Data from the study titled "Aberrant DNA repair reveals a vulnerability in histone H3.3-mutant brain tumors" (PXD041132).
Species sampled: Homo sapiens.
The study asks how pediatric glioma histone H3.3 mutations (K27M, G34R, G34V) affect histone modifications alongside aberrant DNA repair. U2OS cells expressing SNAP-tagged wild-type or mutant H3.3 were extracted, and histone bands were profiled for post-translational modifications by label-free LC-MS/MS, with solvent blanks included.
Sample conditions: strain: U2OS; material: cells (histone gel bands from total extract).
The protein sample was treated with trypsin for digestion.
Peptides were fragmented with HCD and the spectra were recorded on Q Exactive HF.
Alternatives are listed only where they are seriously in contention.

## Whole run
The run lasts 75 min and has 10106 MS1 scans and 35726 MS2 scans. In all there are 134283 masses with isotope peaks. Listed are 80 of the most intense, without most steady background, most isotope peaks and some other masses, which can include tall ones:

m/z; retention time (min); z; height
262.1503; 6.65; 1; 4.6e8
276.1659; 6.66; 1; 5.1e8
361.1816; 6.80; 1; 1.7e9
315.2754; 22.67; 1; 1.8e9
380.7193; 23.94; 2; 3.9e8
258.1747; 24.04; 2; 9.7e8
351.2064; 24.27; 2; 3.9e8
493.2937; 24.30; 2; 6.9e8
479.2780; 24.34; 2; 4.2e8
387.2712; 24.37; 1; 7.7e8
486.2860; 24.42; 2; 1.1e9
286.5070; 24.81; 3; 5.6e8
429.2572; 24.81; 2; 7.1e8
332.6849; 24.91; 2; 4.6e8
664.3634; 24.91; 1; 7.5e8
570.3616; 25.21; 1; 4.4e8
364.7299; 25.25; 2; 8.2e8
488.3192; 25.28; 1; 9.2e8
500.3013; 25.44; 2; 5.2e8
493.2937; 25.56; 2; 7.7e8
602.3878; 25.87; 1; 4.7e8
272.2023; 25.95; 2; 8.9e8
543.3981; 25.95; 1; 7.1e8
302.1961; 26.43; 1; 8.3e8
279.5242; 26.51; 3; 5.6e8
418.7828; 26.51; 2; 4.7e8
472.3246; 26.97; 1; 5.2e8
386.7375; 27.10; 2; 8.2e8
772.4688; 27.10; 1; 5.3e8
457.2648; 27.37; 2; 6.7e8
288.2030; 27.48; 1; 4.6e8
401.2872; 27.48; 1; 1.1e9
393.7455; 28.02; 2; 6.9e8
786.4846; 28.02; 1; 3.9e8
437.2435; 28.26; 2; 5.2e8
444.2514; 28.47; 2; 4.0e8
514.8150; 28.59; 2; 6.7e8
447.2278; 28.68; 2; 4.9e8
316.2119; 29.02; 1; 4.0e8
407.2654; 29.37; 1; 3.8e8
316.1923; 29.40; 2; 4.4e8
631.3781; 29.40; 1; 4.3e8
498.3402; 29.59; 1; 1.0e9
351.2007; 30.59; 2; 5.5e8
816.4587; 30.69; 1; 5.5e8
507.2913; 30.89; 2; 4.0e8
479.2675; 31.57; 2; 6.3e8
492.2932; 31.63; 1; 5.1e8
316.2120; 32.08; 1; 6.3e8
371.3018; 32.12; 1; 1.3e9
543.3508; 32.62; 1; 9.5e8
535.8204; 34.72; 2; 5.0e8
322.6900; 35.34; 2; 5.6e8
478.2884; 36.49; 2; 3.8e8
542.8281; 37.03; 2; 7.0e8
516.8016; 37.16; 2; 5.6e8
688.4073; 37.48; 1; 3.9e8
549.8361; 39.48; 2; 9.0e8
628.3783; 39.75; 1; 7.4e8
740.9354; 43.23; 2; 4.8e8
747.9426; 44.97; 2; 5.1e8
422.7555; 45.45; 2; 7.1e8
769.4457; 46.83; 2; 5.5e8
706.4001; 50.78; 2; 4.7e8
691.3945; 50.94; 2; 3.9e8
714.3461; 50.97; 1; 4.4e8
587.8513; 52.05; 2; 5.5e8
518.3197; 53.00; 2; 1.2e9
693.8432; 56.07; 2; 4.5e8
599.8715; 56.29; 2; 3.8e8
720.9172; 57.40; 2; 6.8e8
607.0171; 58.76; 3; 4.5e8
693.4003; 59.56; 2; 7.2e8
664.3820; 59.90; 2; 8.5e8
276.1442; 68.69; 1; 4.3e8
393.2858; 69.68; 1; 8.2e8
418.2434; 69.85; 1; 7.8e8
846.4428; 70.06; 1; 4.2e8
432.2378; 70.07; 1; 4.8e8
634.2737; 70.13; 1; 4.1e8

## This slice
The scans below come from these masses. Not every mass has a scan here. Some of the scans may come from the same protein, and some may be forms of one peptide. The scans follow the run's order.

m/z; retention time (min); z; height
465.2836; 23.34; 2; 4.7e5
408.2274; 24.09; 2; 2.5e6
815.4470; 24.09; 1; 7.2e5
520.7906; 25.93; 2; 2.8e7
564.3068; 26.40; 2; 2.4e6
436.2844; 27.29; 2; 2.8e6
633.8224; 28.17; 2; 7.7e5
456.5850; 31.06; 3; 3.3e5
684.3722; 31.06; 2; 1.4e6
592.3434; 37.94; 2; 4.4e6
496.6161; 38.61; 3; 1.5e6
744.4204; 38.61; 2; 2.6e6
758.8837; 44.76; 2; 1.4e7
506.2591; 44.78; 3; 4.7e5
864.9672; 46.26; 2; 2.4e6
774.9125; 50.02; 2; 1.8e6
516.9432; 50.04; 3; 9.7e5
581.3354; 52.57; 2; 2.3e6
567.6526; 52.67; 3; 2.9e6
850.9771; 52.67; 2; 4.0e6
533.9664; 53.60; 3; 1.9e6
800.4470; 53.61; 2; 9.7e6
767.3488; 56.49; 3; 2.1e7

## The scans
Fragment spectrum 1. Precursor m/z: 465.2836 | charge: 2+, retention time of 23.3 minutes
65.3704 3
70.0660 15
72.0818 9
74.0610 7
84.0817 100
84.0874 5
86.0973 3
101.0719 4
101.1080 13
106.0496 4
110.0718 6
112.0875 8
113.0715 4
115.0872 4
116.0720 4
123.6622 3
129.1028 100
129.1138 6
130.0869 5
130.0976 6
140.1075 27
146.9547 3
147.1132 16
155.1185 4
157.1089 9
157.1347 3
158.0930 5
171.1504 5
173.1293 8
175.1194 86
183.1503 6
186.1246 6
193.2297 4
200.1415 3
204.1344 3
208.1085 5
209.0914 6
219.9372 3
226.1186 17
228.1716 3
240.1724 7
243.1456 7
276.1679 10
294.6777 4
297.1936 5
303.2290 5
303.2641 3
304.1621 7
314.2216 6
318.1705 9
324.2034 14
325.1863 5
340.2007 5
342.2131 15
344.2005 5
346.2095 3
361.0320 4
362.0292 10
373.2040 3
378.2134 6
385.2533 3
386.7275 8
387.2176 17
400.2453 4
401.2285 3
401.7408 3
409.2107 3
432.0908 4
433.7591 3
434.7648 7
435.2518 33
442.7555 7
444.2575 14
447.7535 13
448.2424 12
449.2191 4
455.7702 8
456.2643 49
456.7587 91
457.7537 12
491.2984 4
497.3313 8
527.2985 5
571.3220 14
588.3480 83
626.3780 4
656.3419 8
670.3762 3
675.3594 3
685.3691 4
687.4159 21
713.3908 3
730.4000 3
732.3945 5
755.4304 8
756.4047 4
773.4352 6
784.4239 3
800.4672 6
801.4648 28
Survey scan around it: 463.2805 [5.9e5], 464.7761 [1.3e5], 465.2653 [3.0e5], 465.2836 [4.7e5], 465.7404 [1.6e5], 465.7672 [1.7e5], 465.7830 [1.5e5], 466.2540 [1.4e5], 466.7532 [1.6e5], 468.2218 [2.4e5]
Call: KNVPTSKR
How sure: fairly high
Alternatives: -
Peaks accounted for: 84.0817 immonium K-NH3; 175.1194 y(1)+; 588.3480 y(5)+; 801.4648 y(7)+; 687.4159 y(6)+; 226.1186 b(2)-NH3+; 342.2131 b(3)+; 70.0660 immonium P; 324.2034 b(3)-H2O+; 571.3220 y(5)-NH3+; 101.1080 a(1)+; 157.1089 y(1)-H2O+; 72.0818 immonium V; 112.0875 immonium R-NH3; 74.0610 immonium T; 243.1456 b(2)+; 314.2216 a(3)+; 129.1138 immonium R; 158.0930 y(1)-NH3+; 325.1863 b(3)-NH3+; 294.6777 y(5)++; 491.2984 y(4)+; 401.2285 y(7)++; 784.4239 y(7)-NH3+

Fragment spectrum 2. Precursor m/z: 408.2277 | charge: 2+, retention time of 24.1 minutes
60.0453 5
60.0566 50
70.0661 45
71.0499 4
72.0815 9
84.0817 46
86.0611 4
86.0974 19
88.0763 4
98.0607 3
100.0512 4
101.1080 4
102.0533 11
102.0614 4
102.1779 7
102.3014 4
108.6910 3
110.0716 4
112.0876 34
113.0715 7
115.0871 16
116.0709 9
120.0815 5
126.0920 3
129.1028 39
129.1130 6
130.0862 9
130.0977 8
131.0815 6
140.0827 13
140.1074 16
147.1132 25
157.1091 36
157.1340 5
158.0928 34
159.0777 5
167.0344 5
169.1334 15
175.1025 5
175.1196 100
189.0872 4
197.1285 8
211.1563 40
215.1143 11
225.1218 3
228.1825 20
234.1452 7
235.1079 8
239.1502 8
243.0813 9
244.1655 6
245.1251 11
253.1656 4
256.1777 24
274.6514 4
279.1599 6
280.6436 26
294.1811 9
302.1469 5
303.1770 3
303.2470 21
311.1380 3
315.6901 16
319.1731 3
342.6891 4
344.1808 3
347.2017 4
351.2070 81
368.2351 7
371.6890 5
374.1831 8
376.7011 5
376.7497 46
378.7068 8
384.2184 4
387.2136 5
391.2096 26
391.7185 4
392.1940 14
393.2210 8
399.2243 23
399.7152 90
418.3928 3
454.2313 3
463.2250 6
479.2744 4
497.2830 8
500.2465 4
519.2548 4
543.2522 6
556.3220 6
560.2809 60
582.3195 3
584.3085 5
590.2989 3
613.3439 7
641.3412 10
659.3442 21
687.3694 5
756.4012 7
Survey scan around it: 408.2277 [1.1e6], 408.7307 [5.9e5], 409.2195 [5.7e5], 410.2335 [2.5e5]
Call: RVPGSSGR
How sure: high
Alternatives: -
Peaks accounted for: 175.1196 y(1)+; 399.7152 precursor-NH3++; 560.2809 y(6)+; 70.0661 immonium P; 157.1091 y(1)-H2O+; 112.0876 immonium R-NH3; 158.0928 y(1)-NH3+; 280.6436 y(6)++; 256.1777 b(2)+; 399.2243 precursor-H2O++; 659.3442 y(7)+; 228.1825 a(2)+; 215.1143 y(2)-NH3+; 641.3412 b(7)+; 72.0815 immonium V; 497.2830 b(5)+; 393.2210 b(4)-NH3+; 239.1502 b(2)-NH3+; 613.3439 a(7)+; 463.2250 y(5)+; 543.2522 y(6)-NH3+; 556.3220 a(6)+; 129.1130 a(1)+; 60.0453 immonium S; 584.3085 b(6)+; 302.1469 y(3)-NH3+; 479.2744 b(5)-H2O+; 319.1731 y(3)+

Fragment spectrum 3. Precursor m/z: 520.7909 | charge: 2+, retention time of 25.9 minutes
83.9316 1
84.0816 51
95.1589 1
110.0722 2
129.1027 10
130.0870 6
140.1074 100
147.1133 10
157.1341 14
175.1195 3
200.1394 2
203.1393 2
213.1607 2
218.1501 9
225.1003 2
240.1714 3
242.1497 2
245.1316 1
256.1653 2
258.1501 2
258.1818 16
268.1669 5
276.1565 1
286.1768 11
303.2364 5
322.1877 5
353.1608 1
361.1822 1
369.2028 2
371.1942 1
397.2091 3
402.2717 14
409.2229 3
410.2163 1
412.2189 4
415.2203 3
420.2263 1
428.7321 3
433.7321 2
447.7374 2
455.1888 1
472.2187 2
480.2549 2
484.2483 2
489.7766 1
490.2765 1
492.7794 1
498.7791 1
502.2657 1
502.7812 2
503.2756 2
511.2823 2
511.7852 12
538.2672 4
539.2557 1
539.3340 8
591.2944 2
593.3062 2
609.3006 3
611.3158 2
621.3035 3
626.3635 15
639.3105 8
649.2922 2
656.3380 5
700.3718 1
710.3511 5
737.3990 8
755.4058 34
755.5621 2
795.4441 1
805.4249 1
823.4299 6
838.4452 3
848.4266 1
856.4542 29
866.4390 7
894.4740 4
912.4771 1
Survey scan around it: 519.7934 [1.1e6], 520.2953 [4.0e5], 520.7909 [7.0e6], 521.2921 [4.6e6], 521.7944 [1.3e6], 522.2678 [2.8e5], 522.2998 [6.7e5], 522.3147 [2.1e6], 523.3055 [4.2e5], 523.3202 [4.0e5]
Call: K[Propionyl]TESHK[Propionyl]AK
How sure: medium
Alternatives: [Propionyl]-KTESHK[Propionyl]AK, very low
The fragments leave the site open.
Peaks accounted for (best match): 84.0816 immonium K-NH3; 755.4058 y(6)+; 856.4542 y(7)+; 258.1818 a(2)+; 626.3635 y(5)+; 157.1341 a(1)+; 402.2717 y(3)+; 511.7852 precursor-H2O++; 286.1768 b(2)+; 147.1133 y(1)+; 129.1027 y(1)-H2O+; 218.1501 y(2)+; 539.3340 y(4)+; 639.3105 b(5)+; 737.3990 y(6)-H2O+; 130.0870 y(1)-NH3+; 823.4299 b(6)+; 322.1877 int. HK[Propionyl]; 268.1669 b(2)-H2O+; 412.2189 b(6)++; 894.4740 b(7)+; 538.2672 int. ESHK[Propionyl]; 415.2203 b(3)+; 409.2229 int. SHK[Propionyl]; 621.3035 b(5)-H2O+; 838.4452 y(7)-H2O+; 397.2091 b(3)-H2O+; 428.7321 y(7)++; 110.0722 immonium H; 200.1394 y(2)-H2O+; 225.1003 int. SH; 611.3158 a(5)+; 480.2549 int. SHK[Propionyl]A; 256.1653 int. K[Propionyl]A; 369.2028 y(6)-H2O++; 447.7374 b(7)++; 455.1888 int. TESH; 805.4249 b(6)-H2O+

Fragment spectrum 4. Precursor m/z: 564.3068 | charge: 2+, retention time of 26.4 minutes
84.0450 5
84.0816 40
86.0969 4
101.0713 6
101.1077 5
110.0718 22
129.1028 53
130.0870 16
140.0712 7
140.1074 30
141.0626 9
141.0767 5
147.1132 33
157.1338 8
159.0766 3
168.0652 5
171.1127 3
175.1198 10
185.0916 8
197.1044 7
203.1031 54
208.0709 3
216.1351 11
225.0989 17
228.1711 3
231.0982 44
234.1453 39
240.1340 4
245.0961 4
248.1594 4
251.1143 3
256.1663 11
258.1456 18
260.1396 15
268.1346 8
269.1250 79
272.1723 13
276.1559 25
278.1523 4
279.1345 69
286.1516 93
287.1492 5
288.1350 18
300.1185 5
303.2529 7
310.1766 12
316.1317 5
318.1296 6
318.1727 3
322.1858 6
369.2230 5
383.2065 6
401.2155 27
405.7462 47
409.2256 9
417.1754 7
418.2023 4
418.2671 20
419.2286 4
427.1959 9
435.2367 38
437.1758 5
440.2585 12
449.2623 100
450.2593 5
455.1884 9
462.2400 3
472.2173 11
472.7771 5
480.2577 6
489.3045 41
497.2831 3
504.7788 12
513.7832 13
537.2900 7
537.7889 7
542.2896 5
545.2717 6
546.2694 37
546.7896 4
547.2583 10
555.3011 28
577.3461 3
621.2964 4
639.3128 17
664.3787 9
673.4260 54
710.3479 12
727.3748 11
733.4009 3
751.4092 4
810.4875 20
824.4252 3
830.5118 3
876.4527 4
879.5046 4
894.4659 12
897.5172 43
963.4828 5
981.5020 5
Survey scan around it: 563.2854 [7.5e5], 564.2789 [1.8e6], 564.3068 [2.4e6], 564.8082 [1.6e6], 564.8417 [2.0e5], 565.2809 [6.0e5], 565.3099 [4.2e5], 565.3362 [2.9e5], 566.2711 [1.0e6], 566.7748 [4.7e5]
Call: TESHK[Propionyl]AK[Propionyl]SK
How sure: fairly high
Alternatives: -
Peaks accounted for: 449.2623 y(7)++; 673.4260 y(5)+; 203.1031 a(2)+; 129.1028 y(1)-H2O+; 405.7462 y(6)++; 231.0982 b(2)+; 897.5172 y(7)+; 489.3045 y(4)+; 84.0816 immonium K-NH3; 234.1453 y(2)+; 147.1132 y(1)+; 555.3011 precursor-H2O++; 110.0718 immonium H; 418.2671 y(3)+; 810.4875 y(6)+; 225.0989 int. SH; 639.3128 b(5)+; 130.0870 y(1)-NH3+; 513.7832 y(8)++; 710.3479 b(6)+; 504.7788 y(8)-H2O++; 894.4659 b(7)+; 440.2585 y(7)-H2O++; 256.1663 int. K[Propionyl]A; 216.1351 y(2)-H2O+; 427.1959 a(4)+; 455.1884 b(4)+; 197.1044 int. SH-CO; 318.1296 b(3)+; 480.2577 int. SHK[Propionyl]A; 322.1858 int. HK[Propionyl]; 981.5020 b(8)+; 437.1758 b(4)-H2O+; 101.1077 immonium K; 84.0450 immonium E-H2O; 300.1185 b(3)-H2O+; 963.4828 b(8)-H2O+; 879.5046 y(7)-H2O+; 621.2964 b(5)-H2O+; 876.4527 b(7)-H2O+; 577.3461 int. HK[Propionyl]AK[Propionyl]; 228.1711 int. K[Propionyl]A-CO

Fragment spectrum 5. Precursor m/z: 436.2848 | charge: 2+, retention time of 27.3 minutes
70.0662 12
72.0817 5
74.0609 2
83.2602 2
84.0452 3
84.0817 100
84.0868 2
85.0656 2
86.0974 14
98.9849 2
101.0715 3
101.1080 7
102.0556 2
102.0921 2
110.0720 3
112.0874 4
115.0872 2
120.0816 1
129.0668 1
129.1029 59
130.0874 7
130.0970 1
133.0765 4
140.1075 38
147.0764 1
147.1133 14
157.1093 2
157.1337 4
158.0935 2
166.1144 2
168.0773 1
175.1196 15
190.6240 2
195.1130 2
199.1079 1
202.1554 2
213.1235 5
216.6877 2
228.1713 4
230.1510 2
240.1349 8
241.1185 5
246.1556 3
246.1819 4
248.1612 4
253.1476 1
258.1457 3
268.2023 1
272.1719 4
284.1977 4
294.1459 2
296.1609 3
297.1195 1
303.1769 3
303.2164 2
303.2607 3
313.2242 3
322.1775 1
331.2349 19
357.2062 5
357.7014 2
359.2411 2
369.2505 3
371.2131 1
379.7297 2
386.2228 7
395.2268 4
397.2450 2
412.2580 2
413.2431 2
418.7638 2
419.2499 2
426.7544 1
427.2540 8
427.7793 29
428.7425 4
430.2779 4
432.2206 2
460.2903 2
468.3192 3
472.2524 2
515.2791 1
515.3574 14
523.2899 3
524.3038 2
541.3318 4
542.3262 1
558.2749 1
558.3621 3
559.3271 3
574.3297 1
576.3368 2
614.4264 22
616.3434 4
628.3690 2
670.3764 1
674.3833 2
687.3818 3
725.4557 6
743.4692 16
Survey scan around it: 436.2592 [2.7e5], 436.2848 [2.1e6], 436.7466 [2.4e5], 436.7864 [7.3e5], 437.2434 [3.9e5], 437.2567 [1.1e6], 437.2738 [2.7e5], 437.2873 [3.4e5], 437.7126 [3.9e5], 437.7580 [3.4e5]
Call: KEAVLLAK
How sure: low
Alternatives: KEK[Propionyl]VAIK, very low
Different peptides fit this precursor.
Peaks accounted for (best match): 84.0817 immonium K-NH3; 129.1029 y(1)-H2O+; 614.4264 y(6)+; 331.2349 y(3)+; 743.4692 y(7)+; 147.1133 y(1)+; 86.0974 immonium L/I; 240.1349 b(2)-H2O+; 130.0874 y(1)-NH3+; 101.1080 a(1)+; 725.4557 b(7)+; 72.0817 immonium V; 241.1185 b(2)-NH3+; 284.1977 int. AVL; 541.3318 b(5)+; 313.2242 y(3)-H2O+; 84.0452 immonium E-H2O; 258.1457 b(2)+; 413.2431 int. EAVL; 230.1510 a(2)+; 102.0556 immonium E

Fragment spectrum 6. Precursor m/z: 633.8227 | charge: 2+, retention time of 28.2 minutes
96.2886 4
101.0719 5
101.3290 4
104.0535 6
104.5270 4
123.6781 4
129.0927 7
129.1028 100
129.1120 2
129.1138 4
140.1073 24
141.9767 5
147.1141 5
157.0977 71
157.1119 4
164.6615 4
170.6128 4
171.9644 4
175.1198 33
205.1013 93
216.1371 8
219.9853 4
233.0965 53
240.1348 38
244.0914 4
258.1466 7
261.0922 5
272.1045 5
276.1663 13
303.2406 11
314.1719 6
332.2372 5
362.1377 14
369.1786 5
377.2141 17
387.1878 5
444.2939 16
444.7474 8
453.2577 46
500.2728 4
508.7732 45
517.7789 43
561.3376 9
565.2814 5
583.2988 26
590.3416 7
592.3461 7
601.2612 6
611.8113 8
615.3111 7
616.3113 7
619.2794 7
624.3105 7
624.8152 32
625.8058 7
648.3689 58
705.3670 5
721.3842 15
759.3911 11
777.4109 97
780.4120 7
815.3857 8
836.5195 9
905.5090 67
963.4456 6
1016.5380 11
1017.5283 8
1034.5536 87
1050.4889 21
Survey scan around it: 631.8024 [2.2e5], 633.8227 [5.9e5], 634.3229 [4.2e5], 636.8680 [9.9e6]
Call: TMEKESK[Propionyl]TTR
How sure: fairly high
Alternatives: -
Peaks accounted for: 777.4109 y(6)+; 205.1013 a(2)+; 1034.5536 y(8)+; 905.5090 y(7)+; 648.3689 y(5)+; 233.0965 b(2)+; 453.2577 y(7)++; 508.7732 y(8)-H2O++; 517.7789 y(8)++; 240.1348 int. EK-H2O; 175.1198 y(1)+; 624.8152 precursor-H2O++; 583.2988 y(9)++; 377.2141 y(3)+; 362.1377 b(3)+; 276.1663 y(2)+; 1016.5380 y(8)-H2O+; 561.3376 y(4)+; 444.7474 y(7)-NH3++; 1017.5283 y(8)-NH3+; 619.2794 b(5)+; 258.1466 int. EK; 601.2612 b(5)-H2O+; 104.0535 immonium M; 387.1878 int. EKE; 261.0922 int. ME; 369.1786 int. EKE-H2O; 129.1138 immonium R

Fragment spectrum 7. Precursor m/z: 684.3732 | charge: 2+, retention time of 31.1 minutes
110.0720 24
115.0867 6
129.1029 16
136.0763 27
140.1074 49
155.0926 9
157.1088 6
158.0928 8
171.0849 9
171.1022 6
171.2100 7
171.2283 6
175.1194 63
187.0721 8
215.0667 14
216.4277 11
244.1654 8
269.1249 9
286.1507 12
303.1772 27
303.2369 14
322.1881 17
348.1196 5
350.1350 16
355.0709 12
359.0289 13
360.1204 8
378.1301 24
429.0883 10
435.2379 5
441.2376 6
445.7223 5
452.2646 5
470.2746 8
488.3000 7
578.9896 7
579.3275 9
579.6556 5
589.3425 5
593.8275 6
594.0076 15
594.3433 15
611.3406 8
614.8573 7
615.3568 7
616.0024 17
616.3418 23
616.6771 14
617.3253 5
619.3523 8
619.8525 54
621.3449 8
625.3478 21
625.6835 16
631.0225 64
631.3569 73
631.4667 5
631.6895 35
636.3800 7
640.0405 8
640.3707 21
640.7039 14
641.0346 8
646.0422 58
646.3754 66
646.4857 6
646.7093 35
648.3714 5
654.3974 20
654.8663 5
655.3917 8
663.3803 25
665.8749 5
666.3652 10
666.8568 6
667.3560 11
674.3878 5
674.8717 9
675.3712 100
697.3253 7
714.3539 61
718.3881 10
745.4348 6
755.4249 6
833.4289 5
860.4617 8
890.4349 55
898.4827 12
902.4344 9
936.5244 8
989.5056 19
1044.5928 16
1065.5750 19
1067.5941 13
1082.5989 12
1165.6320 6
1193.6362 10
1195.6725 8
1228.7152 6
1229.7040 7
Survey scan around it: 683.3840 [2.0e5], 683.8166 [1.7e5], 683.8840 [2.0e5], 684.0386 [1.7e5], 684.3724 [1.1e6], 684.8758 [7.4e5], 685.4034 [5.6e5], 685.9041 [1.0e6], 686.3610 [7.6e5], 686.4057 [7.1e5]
Call: ERK[Propionyl]K[Propionyl]PGQEGAR
How sure: fairly high
Alternatives: -
Peaks accounted for: 675.3712 precursor-H2O++; 175.1194 y(1)+; 714.3539 y(7)+; 619.8525 y(10)++; 303.1772 y(3)+; 654.3974 b(4)+; 1065.5750 b(8)+; 898.4827 y(8)+; 286.1507 b(2)+; 1082.5989 y(9)+; 1193.6362 b(10)+; 269.1249 b(2)-NH3+; 611.3406 y(10)-NH3++; 158.0928 y(1)-NH3+; 470.2746 b(3)+; 936.5244 b(7)+; 697.3253 y(7)-NH3+; 636.3800 b(4)-H2O+; 157.1088 y(1)-H2O+; 1165.6320 a(10)+; 452.2646 b(3)-H2O+

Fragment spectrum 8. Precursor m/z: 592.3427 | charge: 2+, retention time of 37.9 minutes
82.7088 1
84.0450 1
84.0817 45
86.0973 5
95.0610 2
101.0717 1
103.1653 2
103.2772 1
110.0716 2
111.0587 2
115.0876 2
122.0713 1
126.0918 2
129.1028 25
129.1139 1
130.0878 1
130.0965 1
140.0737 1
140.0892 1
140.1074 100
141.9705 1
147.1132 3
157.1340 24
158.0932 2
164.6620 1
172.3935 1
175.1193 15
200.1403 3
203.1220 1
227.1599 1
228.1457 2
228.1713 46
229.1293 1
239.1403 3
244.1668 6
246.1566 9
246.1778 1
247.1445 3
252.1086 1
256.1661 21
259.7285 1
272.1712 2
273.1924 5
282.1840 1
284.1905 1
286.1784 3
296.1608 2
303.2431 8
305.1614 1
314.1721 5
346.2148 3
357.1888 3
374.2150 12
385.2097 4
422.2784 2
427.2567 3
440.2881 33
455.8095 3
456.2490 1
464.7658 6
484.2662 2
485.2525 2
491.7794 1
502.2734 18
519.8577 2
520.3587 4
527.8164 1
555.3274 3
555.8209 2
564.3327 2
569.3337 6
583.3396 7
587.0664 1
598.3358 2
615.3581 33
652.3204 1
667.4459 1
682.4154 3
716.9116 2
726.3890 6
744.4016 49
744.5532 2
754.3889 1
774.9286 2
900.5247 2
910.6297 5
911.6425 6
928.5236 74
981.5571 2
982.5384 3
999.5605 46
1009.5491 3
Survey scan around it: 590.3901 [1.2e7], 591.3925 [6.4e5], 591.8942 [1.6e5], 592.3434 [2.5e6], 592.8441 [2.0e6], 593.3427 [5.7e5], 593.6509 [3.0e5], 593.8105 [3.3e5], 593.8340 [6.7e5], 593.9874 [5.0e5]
Call: K[Propionyl]AK[Propionyl]ELQQAR
How sure: fairly high
Alternatives: -
Peaks accounted for: 928.5236 y(7)+; 744.4016 y(6)+; 999.5605 y(8)+; 228.1713 a(2)+; 615.3581 y(5)+; 440.2881 b(3)+; 157.1340 a(1)+; 256.1661 b(2)+; 502.2734 y(4)+; 175.1193 y(1)+; 374.2150 y(3)+; 246.1566 y(2)+; 583.3396 precursor-H2O++; 569.3337 b(4)+; 726.3890 y(6)-H2O+; 464.7658 y(7)++; 314.1721 int. K[Propionyl]E; 86.0973 immonium L/I; 385.2097 int. AK[Propionyl]E; 427.2567 int. K[Propionyl]EL; 239.1403 b(2)-NH3+; 286.1784 int. K[Propionyl]E-CO; 682.4154 b(5)+; 357.1888 y(3)-NH3+; 982.5384 y(8)-NH3+; 228.1457 y(2)-H2O+; 485.2525 y(4)-NH3+; 422.2784 b(3)-H2O+; 484.2662 y(4)-H2O+; 981.5571 y(8)-H2O+; 598.3358 y(5)-NH3+; 296.1608 int. K[Propionyl]E-H2O; 158.0932 y(1)-NH3+; 84.0450 immonium E-H2O; 129.1139 immonium R; 229.1293 y(2)-NH3+; 456.2490 y(7)-NH3++; 101.0717 immonium Q

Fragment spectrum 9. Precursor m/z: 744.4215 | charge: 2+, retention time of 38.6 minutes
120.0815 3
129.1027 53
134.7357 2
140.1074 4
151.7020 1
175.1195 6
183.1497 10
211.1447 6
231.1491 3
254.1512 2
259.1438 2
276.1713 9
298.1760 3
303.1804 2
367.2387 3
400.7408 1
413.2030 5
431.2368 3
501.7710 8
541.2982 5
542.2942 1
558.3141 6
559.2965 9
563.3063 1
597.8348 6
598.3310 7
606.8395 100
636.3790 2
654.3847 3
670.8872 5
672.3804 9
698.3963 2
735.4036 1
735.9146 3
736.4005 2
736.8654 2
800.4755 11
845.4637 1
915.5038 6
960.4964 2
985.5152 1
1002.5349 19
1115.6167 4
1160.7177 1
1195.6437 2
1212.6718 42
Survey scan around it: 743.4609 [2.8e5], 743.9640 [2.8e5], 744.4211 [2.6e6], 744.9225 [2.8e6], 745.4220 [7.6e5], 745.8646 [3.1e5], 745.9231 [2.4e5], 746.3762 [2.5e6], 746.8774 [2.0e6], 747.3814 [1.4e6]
Call: FKPLSDKIQQQR
How sure: high
Alternatives: -
Peaks accounted for: 606.8395 y(10)++; 1212.6718 y(10)+; 1002.5349 y(8)+; 800.4755 y(6)+; 183.1497 int. PL-CO; 559.2965 y(4)+; 276.1713 b(2)+; 672.3804 y(5)+; 501.7710 y(8)++; 598.3310 y(10)-NH3++; 915.5038 y(7)+; 597.8348 y(10)-H2O++; 558.3141 y(9)++; 211.1447 int. PL; 175.1195 y(1)+; 670.8872 y(11)++; 413.2030 int. PLSD; 541.2982 int. PLSDK; 1115.6167 y(9)+; 431.2368 y(3)+; 120.0815 immonium F; 735.9146 precursor-NH3++; 298.1760 int. PLS; 654.3847 int. PLSDKI; 1195.6437 y(10)-NH3+; 303.1804 y(2)+; 259.1438 b(2)-NH3+; 985.5152 y(8)-NH3+; 400.7408 y(6)++

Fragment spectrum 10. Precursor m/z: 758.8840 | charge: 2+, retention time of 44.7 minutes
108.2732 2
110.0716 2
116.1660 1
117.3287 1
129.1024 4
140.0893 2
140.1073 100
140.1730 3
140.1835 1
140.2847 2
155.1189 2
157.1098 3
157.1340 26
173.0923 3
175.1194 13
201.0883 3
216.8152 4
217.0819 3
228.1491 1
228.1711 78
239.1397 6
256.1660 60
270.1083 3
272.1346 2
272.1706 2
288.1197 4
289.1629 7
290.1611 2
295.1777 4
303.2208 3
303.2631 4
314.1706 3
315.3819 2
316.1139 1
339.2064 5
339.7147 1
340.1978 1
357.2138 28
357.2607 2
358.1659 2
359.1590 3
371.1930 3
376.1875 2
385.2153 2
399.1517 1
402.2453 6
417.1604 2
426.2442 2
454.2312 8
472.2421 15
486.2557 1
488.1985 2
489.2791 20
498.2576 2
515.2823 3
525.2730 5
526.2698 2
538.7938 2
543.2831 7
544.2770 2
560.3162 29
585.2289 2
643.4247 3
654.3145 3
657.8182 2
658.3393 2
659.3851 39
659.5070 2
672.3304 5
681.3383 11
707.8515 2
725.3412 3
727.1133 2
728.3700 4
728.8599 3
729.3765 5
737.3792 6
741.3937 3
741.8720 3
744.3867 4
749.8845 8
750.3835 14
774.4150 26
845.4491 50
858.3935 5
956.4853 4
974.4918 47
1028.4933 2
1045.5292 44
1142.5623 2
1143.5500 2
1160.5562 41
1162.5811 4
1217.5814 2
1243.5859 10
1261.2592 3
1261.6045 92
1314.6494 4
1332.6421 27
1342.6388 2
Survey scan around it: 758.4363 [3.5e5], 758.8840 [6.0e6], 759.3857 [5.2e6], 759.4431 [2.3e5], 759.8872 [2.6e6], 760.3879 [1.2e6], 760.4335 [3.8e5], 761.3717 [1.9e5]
Call: K[Propionyl]ATDAEADVASLNR
How sure: fairly high
Alternatives: -
Peaks accounted for: 1261.6045 y(12)+; 228.1711 a(2)+; 256.1660 b(2)+; 845.4491 y(8)+; 974.4918 y(9)+; 1045.5292 y(10)+; 1160.5562 y(11)+; 659.3851 y(6)+; 560.3162 y(5)+; 357.2138 b(3)+; 1332.6421 y(13)+; 157.1340 a(1)+; 774.4150 y(7)+; 489.2791 y(4)+; 472.2421 b(4)+; 750.3835 precursor-H2O++ isotope; 175.1194 y(1)+; 1243.5859 y(12)-H2O+; 749.8845 precursor-H2O++; 454.2312 b(4)-H2O+; 289.1629 y(2)+; 543.2831 b(5)+; 402.2453 y(3)+; 239.1397 b(2)-NH3+; 339.2064 b(3)-H2O+; 525.2730 b(5)-H2O+; 858.3935 b(8)+; 956.4853 y(9)-H2O+; 288.1197 int. ATD; 654.3145 b(6)-H2O+; 725.3412 b(7)-H2O+; 217.0819 int. TD; 359.1590 int. ATDA; 173.0923 int. AT; 201.0883 int. AE; 515.2823 a(5)+; 157.1098 y(1)-H2O+; 270.1083 int. ATD-H2O; 272.1346 y(2)-NH3+; 1028.4933 b(10)+; 657.8182 y(13)-H2O++; 417.1604 int. TDAE; 316.1139 int. DAE

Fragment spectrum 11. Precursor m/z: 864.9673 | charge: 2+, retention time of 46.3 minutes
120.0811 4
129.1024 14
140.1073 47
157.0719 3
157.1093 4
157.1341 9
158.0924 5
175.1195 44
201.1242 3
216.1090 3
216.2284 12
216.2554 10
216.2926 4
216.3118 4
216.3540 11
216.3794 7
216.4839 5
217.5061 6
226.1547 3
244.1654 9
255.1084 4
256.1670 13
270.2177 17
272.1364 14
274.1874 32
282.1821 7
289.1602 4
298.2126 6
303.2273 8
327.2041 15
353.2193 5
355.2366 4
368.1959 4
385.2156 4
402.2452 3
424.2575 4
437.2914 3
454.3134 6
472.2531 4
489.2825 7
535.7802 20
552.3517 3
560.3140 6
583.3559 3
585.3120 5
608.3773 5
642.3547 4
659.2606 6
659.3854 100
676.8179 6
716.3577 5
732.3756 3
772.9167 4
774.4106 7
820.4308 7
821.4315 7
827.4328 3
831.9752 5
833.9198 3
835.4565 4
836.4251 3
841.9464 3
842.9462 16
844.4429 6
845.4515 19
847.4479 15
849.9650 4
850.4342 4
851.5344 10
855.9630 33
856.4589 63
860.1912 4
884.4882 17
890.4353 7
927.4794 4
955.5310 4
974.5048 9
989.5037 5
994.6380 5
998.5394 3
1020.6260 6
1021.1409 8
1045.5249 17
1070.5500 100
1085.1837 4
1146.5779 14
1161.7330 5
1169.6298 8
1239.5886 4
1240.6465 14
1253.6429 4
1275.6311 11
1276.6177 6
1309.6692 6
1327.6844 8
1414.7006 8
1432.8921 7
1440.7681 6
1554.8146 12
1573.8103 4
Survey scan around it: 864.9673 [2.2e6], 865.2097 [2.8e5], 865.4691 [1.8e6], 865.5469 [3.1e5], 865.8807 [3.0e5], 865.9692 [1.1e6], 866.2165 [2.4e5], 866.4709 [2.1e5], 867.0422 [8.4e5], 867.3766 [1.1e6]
Call: K[Propionyl]LRETAEADVASLNR
How sure: medium
Alternatives: [Propionyl]-KLRETAEADVASLNR, very low
The fragments leave the site open.
Peaks accounted for (best match): 1070.5500 b(9)+; 659.3854 y(6)+; 856.4589 precursor-NH3++; 175.1195 y(1)+; 855.9630 precursor-H2O++; 535.7802 b(9)++; 845.4515 y(8)+; 884.4882 b(7)+; 270.2177 a(2)+; 1045.5249 y(10)+; 1240.6465 b(11)+; 272.1364 y(2)-NH3+; 1146.5779 y(11)+; 1554.8146 b(14)+; 1275.6311 y(12)+; 974.5048 y(9)+; 157.1341 a(1)+; 1414.7006 y(13)-NH3+; 1327.6844 b(12)+; 1169.6298 b(10)+; 774.4106 y(7)+; 489.2825 y(4)+; 454.3134 b(3)+; 1440.7681 b(13)+; 560.3140 y(5)+; 1309.6692 b(12)-H2O+; 298.2126 b(2)+; 585.3120 b(10)++; 716.3577 y(13)++; 158.0924 y(1)-NH3+; 955.5310 b(8)+; 157.1093 y(1)-H2O+; 472.2531 y(4)-NH3+; 289.1602 y(2)+; 642.3547 y(6)-NH3+; 772.9167 y(14)++; 385.2156 y(3)-NH3+; 201.1242 int. SL; 402.2452 y(3)+; 583.3559 b(4)+; 437.2914 b(3)-NH3+; 827.4328 y(8)-H2O+

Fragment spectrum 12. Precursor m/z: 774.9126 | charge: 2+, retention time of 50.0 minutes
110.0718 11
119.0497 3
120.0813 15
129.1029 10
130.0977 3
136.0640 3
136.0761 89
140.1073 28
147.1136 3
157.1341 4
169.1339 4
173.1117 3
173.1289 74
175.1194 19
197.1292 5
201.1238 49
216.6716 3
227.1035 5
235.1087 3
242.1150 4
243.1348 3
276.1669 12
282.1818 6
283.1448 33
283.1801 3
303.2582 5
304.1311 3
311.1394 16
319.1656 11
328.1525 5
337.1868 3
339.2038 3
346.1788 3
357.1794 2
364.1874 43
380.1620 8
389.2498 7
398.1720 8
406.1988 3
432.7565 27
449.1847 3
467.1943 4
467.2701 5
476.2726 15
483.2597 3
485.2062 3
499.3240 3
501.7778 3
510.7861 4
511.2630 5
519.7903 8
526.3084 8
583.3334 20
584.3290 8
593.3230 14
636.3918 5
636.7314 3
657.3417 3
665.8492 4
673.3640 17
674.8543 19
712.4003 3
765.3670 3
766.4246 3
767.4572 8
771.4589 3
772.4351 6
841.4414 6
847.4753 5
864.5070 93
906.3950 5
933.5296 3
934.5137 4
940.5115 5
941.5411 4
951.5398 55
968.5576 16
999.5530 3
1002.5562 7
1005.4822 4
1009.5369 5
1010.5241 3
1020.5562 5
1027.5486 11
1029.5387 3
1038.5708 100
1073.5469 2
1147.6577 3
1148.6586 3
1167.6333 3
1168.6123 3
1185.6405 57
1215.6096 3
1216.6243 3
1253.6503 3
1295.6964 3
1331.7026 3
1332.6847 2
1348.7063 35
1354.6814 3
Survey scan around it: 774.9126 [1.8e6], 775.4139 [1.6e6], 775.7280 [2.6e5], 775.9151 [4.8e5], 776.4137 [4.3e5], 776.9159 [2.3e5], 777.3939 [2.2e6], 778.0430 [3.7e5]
Call: SIYFSSPK[Propionyl]GHLTR
How sure: fairly high
Alternatives: -
Peaks accounted for: 1038.5708 y(9)+; 864.5070 y(7)+; 136.0761 immonium Y; 173.1289 a(2)+; 1185.6405 y(10)+; 951.5398 y(8)+; 201.1238 b(2)+; 364.1874 b(3)+; 1348.7063 y(11)+; 283.1448 int. YF-CO; 432.7565 y(7)++; 583.3334 y(5)+; 674.8543 y(11)++; 175.1194 y(1)+; 311.1394 int. YF; 120.0813 immonium F; 476.2726 y(8)++; 593.3230 y(10)++; 276.1669 y(2)+; 110.0718 immonium H; 767.4572 y(6)+; 526.3084 y(4)+; 398.1720 int. YFS; 519.7903 y(9)++; 380.1620 int. YFS-H2O; 389.2498 y(3)+; 282.1818 int. PK[Propionyl]; 847.4753 y(7)-NH3+; 1020.5562 y(9)-H2O+; 467.2701 y(8)-H2O++; 665.8492 y(11)-H2O++; 934.5137 y(8)-NH3+; 510.7861 y(9)-H2O++; 235.1087 int. FS; 1168.6123 y(10)-NH3+; 346.1788 b(3)-H2O+; 339.2038 int. PK[Propionyl]G; 933.5296 y(8)-H2O+; 1167.6333 y(10)-H2O+; 485.2062 int. YFSS

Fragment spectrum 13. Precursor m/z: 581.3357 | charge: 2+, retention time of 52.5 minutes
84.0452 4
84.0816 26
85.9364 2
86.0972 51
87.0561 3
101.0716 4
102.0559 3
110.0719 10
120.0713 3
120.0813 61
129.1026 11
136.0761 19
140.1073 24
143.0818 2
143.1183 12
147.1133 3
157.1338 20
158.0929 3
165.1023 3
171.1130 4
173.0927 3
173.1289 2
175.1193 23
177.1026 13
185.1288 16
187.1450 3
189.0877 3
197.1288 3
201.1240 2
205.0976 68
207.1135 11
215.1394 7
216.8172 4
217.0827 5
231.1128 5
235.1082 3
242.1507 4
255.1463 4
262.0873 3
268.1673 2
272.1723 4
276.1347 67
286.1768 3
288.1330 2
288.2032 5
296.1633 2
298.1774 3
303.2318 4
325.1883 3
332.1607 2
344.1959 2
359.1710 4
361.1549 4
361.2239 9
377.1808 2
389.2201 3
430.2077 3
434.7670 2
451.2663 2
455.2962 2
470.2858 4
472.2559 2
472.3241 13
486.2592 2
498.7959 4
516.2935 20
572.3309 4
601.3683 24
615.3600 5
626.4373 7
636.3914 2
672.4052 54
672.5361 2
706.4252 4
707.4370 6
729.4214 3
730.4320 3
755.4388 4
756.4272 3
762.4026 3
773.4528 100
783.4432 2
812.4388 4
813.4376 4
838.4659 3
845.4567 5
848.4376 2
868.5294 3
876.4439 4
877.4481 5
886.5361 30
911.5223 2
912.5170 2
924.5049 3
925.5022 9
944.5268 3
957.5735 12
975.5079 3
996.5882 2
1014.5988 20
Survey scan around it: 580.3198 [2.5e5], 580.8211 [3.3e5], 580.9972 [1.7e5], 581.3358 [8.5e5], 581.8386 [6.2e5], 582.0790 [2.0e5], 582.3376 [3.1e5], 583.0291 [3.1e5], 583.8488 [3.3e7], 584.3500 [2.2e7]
Call: FGALTAEK[Propionyl]LR
How sure: fairly high
Alternatives: -
Peaks accounted for: 773.4528 y(6)+; 205.0976 b(2)+; 276.1347 b(3)+; 120.0813 immonium F; 672.4052 y(5)+; 86.0972 immonium L/I; 886.5361 y(7)+; 601.3683 y(4)+; 175.1193 y(1)+; 157.1338 int. AL-CO; 1014.5988 y(9)+; 185.1288 int. AL; 177.1026 a(2)+; 472.3241 y(3)+; 957.5735 y(8)+; 361.2239 a(4)+; 215.1394 int. LT; 288.2032 y(2)+; 470.2858 y(8)-H2O++; 84.0452 immonium E-H2O; 242.1507 int. GAL; 572.3309 precursor-H2O++; 498.7959 y(9)-H2O++; 755.4388 y(6)-H2O+; 197.1288 int. LT-H2O; 187.1450 int. LT-CO; 158.0929 y(1)-NH3+; 173.0927 int. TA; 102.0559 immonium E; 756.4272 y(6)-NH3+; 389.2201 b(4)+; 286.1768 int. ALT; 868.5294 y(7)-H2O+; 434.7670 y(7)-H2O++; 472.2559 b(5)-H2O+; 268.1673 int. ALT-H2O; 455.2962 y(3)-NH3+; 996.5882 y(9)-H2O+; 486.2592 int. TAEK[Propionyl]

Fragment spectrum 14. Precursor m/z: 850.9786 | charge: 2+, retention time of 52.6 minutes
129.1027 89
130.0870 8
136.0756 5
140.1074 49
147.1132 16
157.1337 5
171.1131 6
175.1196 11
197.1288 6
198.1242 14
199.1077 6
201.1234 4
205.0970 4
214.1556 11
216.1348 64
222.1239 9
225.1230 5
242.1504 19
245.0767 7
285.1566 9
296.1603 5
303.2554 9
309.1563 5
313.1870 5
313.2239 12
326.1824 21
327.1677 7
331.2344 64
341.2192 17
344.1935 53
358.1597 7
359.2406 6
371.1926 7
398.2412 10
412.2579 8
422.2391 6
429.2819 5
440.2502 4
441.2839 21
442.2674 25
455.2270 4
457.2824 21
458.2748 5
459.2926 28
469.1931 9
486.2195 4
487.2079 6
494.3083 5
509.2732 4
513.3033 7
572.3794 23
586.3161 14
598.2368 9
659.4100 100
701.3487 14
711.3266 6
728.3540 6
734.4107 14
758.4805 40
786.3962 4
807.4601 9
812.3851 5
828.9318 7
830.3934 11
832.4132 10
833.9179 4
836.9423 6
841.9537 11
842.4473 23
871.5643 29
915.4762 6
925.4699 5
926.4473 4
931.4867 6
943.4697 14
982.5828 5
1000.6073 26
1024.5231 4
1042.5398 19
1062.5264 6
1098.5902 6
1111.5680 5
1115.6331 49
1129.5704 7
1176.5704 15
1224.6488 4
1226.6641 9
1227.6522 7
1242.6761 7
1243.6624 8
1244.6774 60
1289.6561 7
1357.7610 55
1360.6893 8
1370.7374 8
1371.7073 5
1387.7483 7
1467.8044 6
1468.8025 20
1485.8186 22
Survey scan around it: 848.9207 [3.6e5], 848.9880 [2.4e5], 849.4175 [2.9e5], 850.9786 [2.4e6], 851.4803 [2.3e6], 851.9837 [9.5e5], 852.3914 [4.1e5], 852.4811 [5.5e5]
Call: SKQLEDELVSLQK[Propionyl]K
How sure: fairly high
Alternatives: -
Peaks accounted for: 659.4100 y(5)+; 129.1027 y(1)-H2O+; 216.1348 b(2)+; 331.2344 y(2)+; 1244.6774 y(10)+; 1357.7610 y(11)+; 344.1935 b(3)+; 1115.6331 y(9)+; 758.4805 y(6)+; 871.5643 y(7)+; 459.2926 y(3)+; 1000.6073 y(8)+; 442.2674 y(3)-NH3+; 572.3794 y(4)+; 1485.8186 y(12)+; 441.2839 y(3)-H2O+; 326.1824 b(3)-H2O+; 457.2824 b(4)+; 1468.8025 y(12)-NH3+; 1042.5398 b(9)+; 242.1504 int. QL; 147.1132 y(1)+; 943.4697 b(8)+; 701.3487 b(6)+; 734.4107 y(12)-H2O++; 198.1242 b(2)-H2O+; 586.3161 b(5)+; 313.2239 y(2)-H2O+; 830.3934 b(7)+; 214.1556 int. QL-CO; 1226.6641 y(10)-H2O+; 807.4601 y(13)++; 130.0870 y(1)-NH3+; 371.1926 int. QLE; 358.1597 int. LED; 513.3033 int. SLQK[Propionyl]; 1227.6522 y(10)-NH3+; 1129.5704 b(10)+; 327.1677 b(3)-NH3+; 245.0767 int. ED; 199.1077 b(2)-NH3+; 487.2079 int. LEDE; 1467.8044 y(12)-H2O+; 915.4762 a(8)+; 812.3851 b(7)-H2O+; 429.2819 a(4)+; 313.1870 int. QK[Propionyl]; 1111.5680 b(10)-H2O+; 925.4699 b(8)-H2O+; 1224.6488 b(11)-H2O+; 926.4473 b(8)-NH3+; 201.1234 int. SL; 486.2195 int. QLED; 440.2502 b(4)-NH3+

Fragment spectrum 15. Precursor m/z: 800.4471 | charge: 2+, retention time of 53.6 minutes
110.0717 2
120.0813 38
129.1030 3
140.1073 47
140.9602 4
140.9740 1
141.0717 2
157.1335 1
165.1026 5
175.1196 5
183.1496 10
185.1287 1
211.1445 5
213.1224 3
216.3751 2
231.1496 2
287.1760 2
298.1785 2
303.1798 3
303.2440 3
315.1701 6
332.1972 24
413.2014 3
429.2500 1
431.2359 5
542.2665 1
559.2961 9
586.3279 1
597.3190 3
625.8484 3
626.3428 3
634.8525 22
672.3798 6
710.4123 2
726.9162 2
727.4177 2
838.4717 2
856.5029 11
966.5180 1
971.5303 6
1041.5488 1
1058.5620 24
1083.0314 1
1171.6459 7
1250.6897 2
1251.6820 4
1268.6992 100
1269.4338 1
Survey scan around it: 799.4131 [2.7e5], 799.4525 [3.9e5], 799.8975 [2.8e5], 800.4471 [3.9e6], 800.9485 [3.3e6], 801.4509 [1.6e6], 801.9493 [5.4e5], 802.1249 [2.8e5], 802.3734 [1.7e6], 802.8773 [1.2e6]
Compared with scan 9, this peptide measures about 112.05 Da heavier. Recurring here: scan 9's y(1)+, y(2)+, y(3)+, y(4)+ and y(5)+. Moved by the same mass, divided by the ion's charge: scan 9's y(11)++ to 726.9162.
Call: FK[Propionyl]PLSDK[Propionyl]IQQQR
How sure: fairly high
Alternatives: -
Peaks accounted for: 1268.6992 y(10)+; 120.0813 immonium F; 1058.5620 y(8)+; 332.1972 b(2)+; 634.8525 y(10)++; 856.5029 y(6)+; 183.1496 int. PL-CO; 559.2961 y(4)+; 1171.6459 y(9)+; 971.5303 y(7)+; 672.3798 y(5)+; 315.1701 b(2)-NH3+; 211.1445 int. PL; 175.1196 y(1)+; 431.2359 y(3)+; 1251.6820 y(10)-NH3+; 626.3428 y(10)-NH3++; 413.2014 int. PLSD; 625.8484 y(10)-H2O++; 303.1798 y(2)+; 710.4123 int. PLSDK[Propionyl]I; 727.4177 y(11)++ isotope; 726.9162 y(11)++; 298.1785 int. PLS; 1250.6897 y(10)-H2O+; 429.2500 b(3)+; 542.2665 y(4)-NH3+; 586.3279 y(9)++

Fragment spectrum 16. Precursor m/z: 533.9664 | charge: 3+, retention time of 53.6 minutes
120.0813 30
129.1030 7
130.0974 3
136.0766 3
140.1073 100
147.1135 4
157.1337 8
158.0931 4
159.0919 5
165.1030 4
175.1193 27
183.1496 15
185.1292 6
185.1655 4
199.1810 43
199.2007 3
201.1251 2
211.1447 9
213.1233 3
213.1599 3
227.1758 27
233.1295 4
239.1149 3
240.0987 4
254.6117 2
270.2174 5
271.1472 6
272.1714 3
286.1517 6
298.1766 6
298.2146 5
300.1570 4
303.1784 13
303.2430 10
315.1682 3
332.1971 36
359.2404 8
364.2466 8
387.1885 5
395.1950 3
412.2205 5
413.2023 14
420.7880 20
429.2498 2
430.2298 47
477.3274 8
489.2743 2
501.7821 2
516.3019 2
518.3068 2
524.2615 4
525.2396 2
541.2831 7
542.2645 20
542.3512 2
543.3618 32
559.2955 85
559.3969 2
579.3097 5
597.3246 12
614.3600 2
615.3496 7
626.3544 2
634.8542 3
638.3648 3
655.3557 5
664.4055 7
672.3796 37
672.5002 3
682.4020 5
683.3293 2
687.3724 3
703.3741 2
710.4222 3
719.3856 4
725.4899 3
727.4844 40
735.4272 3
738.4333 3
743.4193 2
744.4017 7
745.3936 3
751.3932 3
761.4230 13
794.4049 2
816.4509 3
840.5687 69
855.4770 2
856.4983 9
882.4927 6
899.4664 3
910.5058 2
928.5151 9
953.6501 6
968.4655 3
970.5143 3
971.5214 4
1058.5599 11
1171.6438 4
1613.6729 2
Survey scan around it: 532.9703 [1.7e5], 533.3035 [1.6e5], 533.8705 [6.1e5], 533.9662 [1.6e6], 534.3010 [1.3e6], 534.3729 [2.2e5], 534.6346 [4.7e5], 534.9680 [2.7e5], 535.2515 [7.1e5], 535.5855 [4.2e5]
The same neutral mass as scan 15, in a different charge state and at about the same time. Recurring here: that scan's y(2)+, y(4)+, y(5)+, y(6)+, y(7)+, y(8)+, y(9)+ and y(10)++.
Call: FK[Propionyl]PLSDK[Propionyl]IQQQR
How sure: fairly high
Alternatives: -
Peaks accounted for: 559.2955 y(4)+; 672.3796 y(5)+; 332.1971 b(2)+; 120.0813 immonium F; 175.1193 y(1)+; 542.2645 y(4)-NH3+; 413.2023 int. PLSD; 303.1784 y(2)+; 597.3246 int. PLSDK[Propionyl]; 1058.5599 y(8)+; 856.4983 y(6)+; 928.5151 b(7)+; 541.2831 y(4)-H2O+; 286.1517 y(2)-NH3+; 298.1766 int. PLS; 655.3557 y(5)-NH3+; 412.2205 b(3)-NH3+; 387.1885 int. SDK[Propionyl]; 971.5214 y(7)+; 158.0931 y(1)-NH3+; 1171.6438 y(9)+; 634.8542 y(10)++; 315.1682 b(2)-NH3+; 910.5058 b(7)-H2O+; 429.2498 b(3)+

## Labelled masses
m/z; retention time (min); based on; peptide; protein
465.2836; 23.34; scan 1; KNVPTSKR; MRPS9
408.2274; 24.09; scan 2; RVPGSSGR; OXSR1
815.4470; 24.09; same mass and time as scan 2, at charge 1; RVPGSSGR; OXSR1
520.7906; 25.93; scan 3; K[Propionyl]TESHK[Propionyl]AK (site uncertain); H2AC20
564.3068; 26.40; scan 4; TESHK[Propionyl]AK[Propionyl]SK; H2AC20
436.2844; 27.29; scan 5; KEAVLLAK (uncertain); -
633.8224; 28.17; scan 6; TMEKESK[Propionyl]TTR; RFC4
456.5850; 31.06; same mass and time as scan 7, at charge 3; ERK[Propionyl]K[Propionyl]PGQEGAR; MRPS9
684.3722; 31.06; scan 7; ERK[Propionyl]K[Propionyl]PGQEGAR; MRPS9
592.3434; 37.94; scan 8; K[Propionyl]AK[Propionyl]ELQQAR; ARCN1
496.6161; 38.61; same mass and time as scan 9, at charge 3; FKPLSDKIQQQR; RFC4
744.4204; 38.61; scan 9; FKPLSDKIQQQR; RFC4
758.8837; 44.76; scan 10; K[Propionyl]ATDAEADVASLNR; TPM1 (or a close relative)
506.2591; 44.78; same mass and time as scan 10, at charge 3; K[Propionyl]ATDAEADVASLNR; TPM1 (or a close relative)
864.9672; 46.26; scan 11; K[Propionyl]LRETAEADVASLNR (uncertain); a variant or close relative of TPM1, if the peptide is right
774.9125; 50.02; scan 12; SIYFSSPK[Propionyl]GHLTR; MPG
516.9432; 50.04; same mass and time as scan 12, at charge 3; SIYFSSPK[Propionyl]GHLTR; MPG
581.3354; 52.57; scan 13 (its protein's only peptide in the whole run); FGALTAEK[Propionyl]LR; LYPLA2 (rests on one peptide)
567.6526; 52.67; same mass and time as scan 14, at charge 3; SKQLEDELVSLQK[Propionyl]K; TPM1
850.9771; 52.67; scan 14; SKQLEDELVSLQK[Propionyl]K; TPM1
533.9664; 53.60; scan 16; FK[Propionyl]PLSDK[Propionyl]IQQQR; RFC4
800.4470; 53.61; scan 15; FK[Propionyl]PLSDK[Propionyl]IQQQR; RFC4
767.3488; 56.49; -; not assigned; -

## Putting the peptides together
- Scans 1 and 7: 2 peptides of Small ribosomal subunit protein uS9m (MRPS9, P82933). These scans cover residues 59-66 and 378-388 of its 396 residues.
- Scans 3 and 4: 2 peptides of Histone H2A type 2-C (H2AC20, Q16777). These scans cover residues 120-129 of its 129 residues.
- Scans 6, 9, 15 and 16: 2 peptides of Replication factor C subunit 4 (RFC4, P35249). These scans cover residues 166-175 and 199-210 of its 363 residues.
- Scans 10 and 14: 2 peptides of Tropomyosin alpha-1 chain (TPM1, P09493). These scans cover residues 36-49 and 77-90 of its 284 residues. 1 of the peptides could also come from a close relative. Scan 11 may belong here too.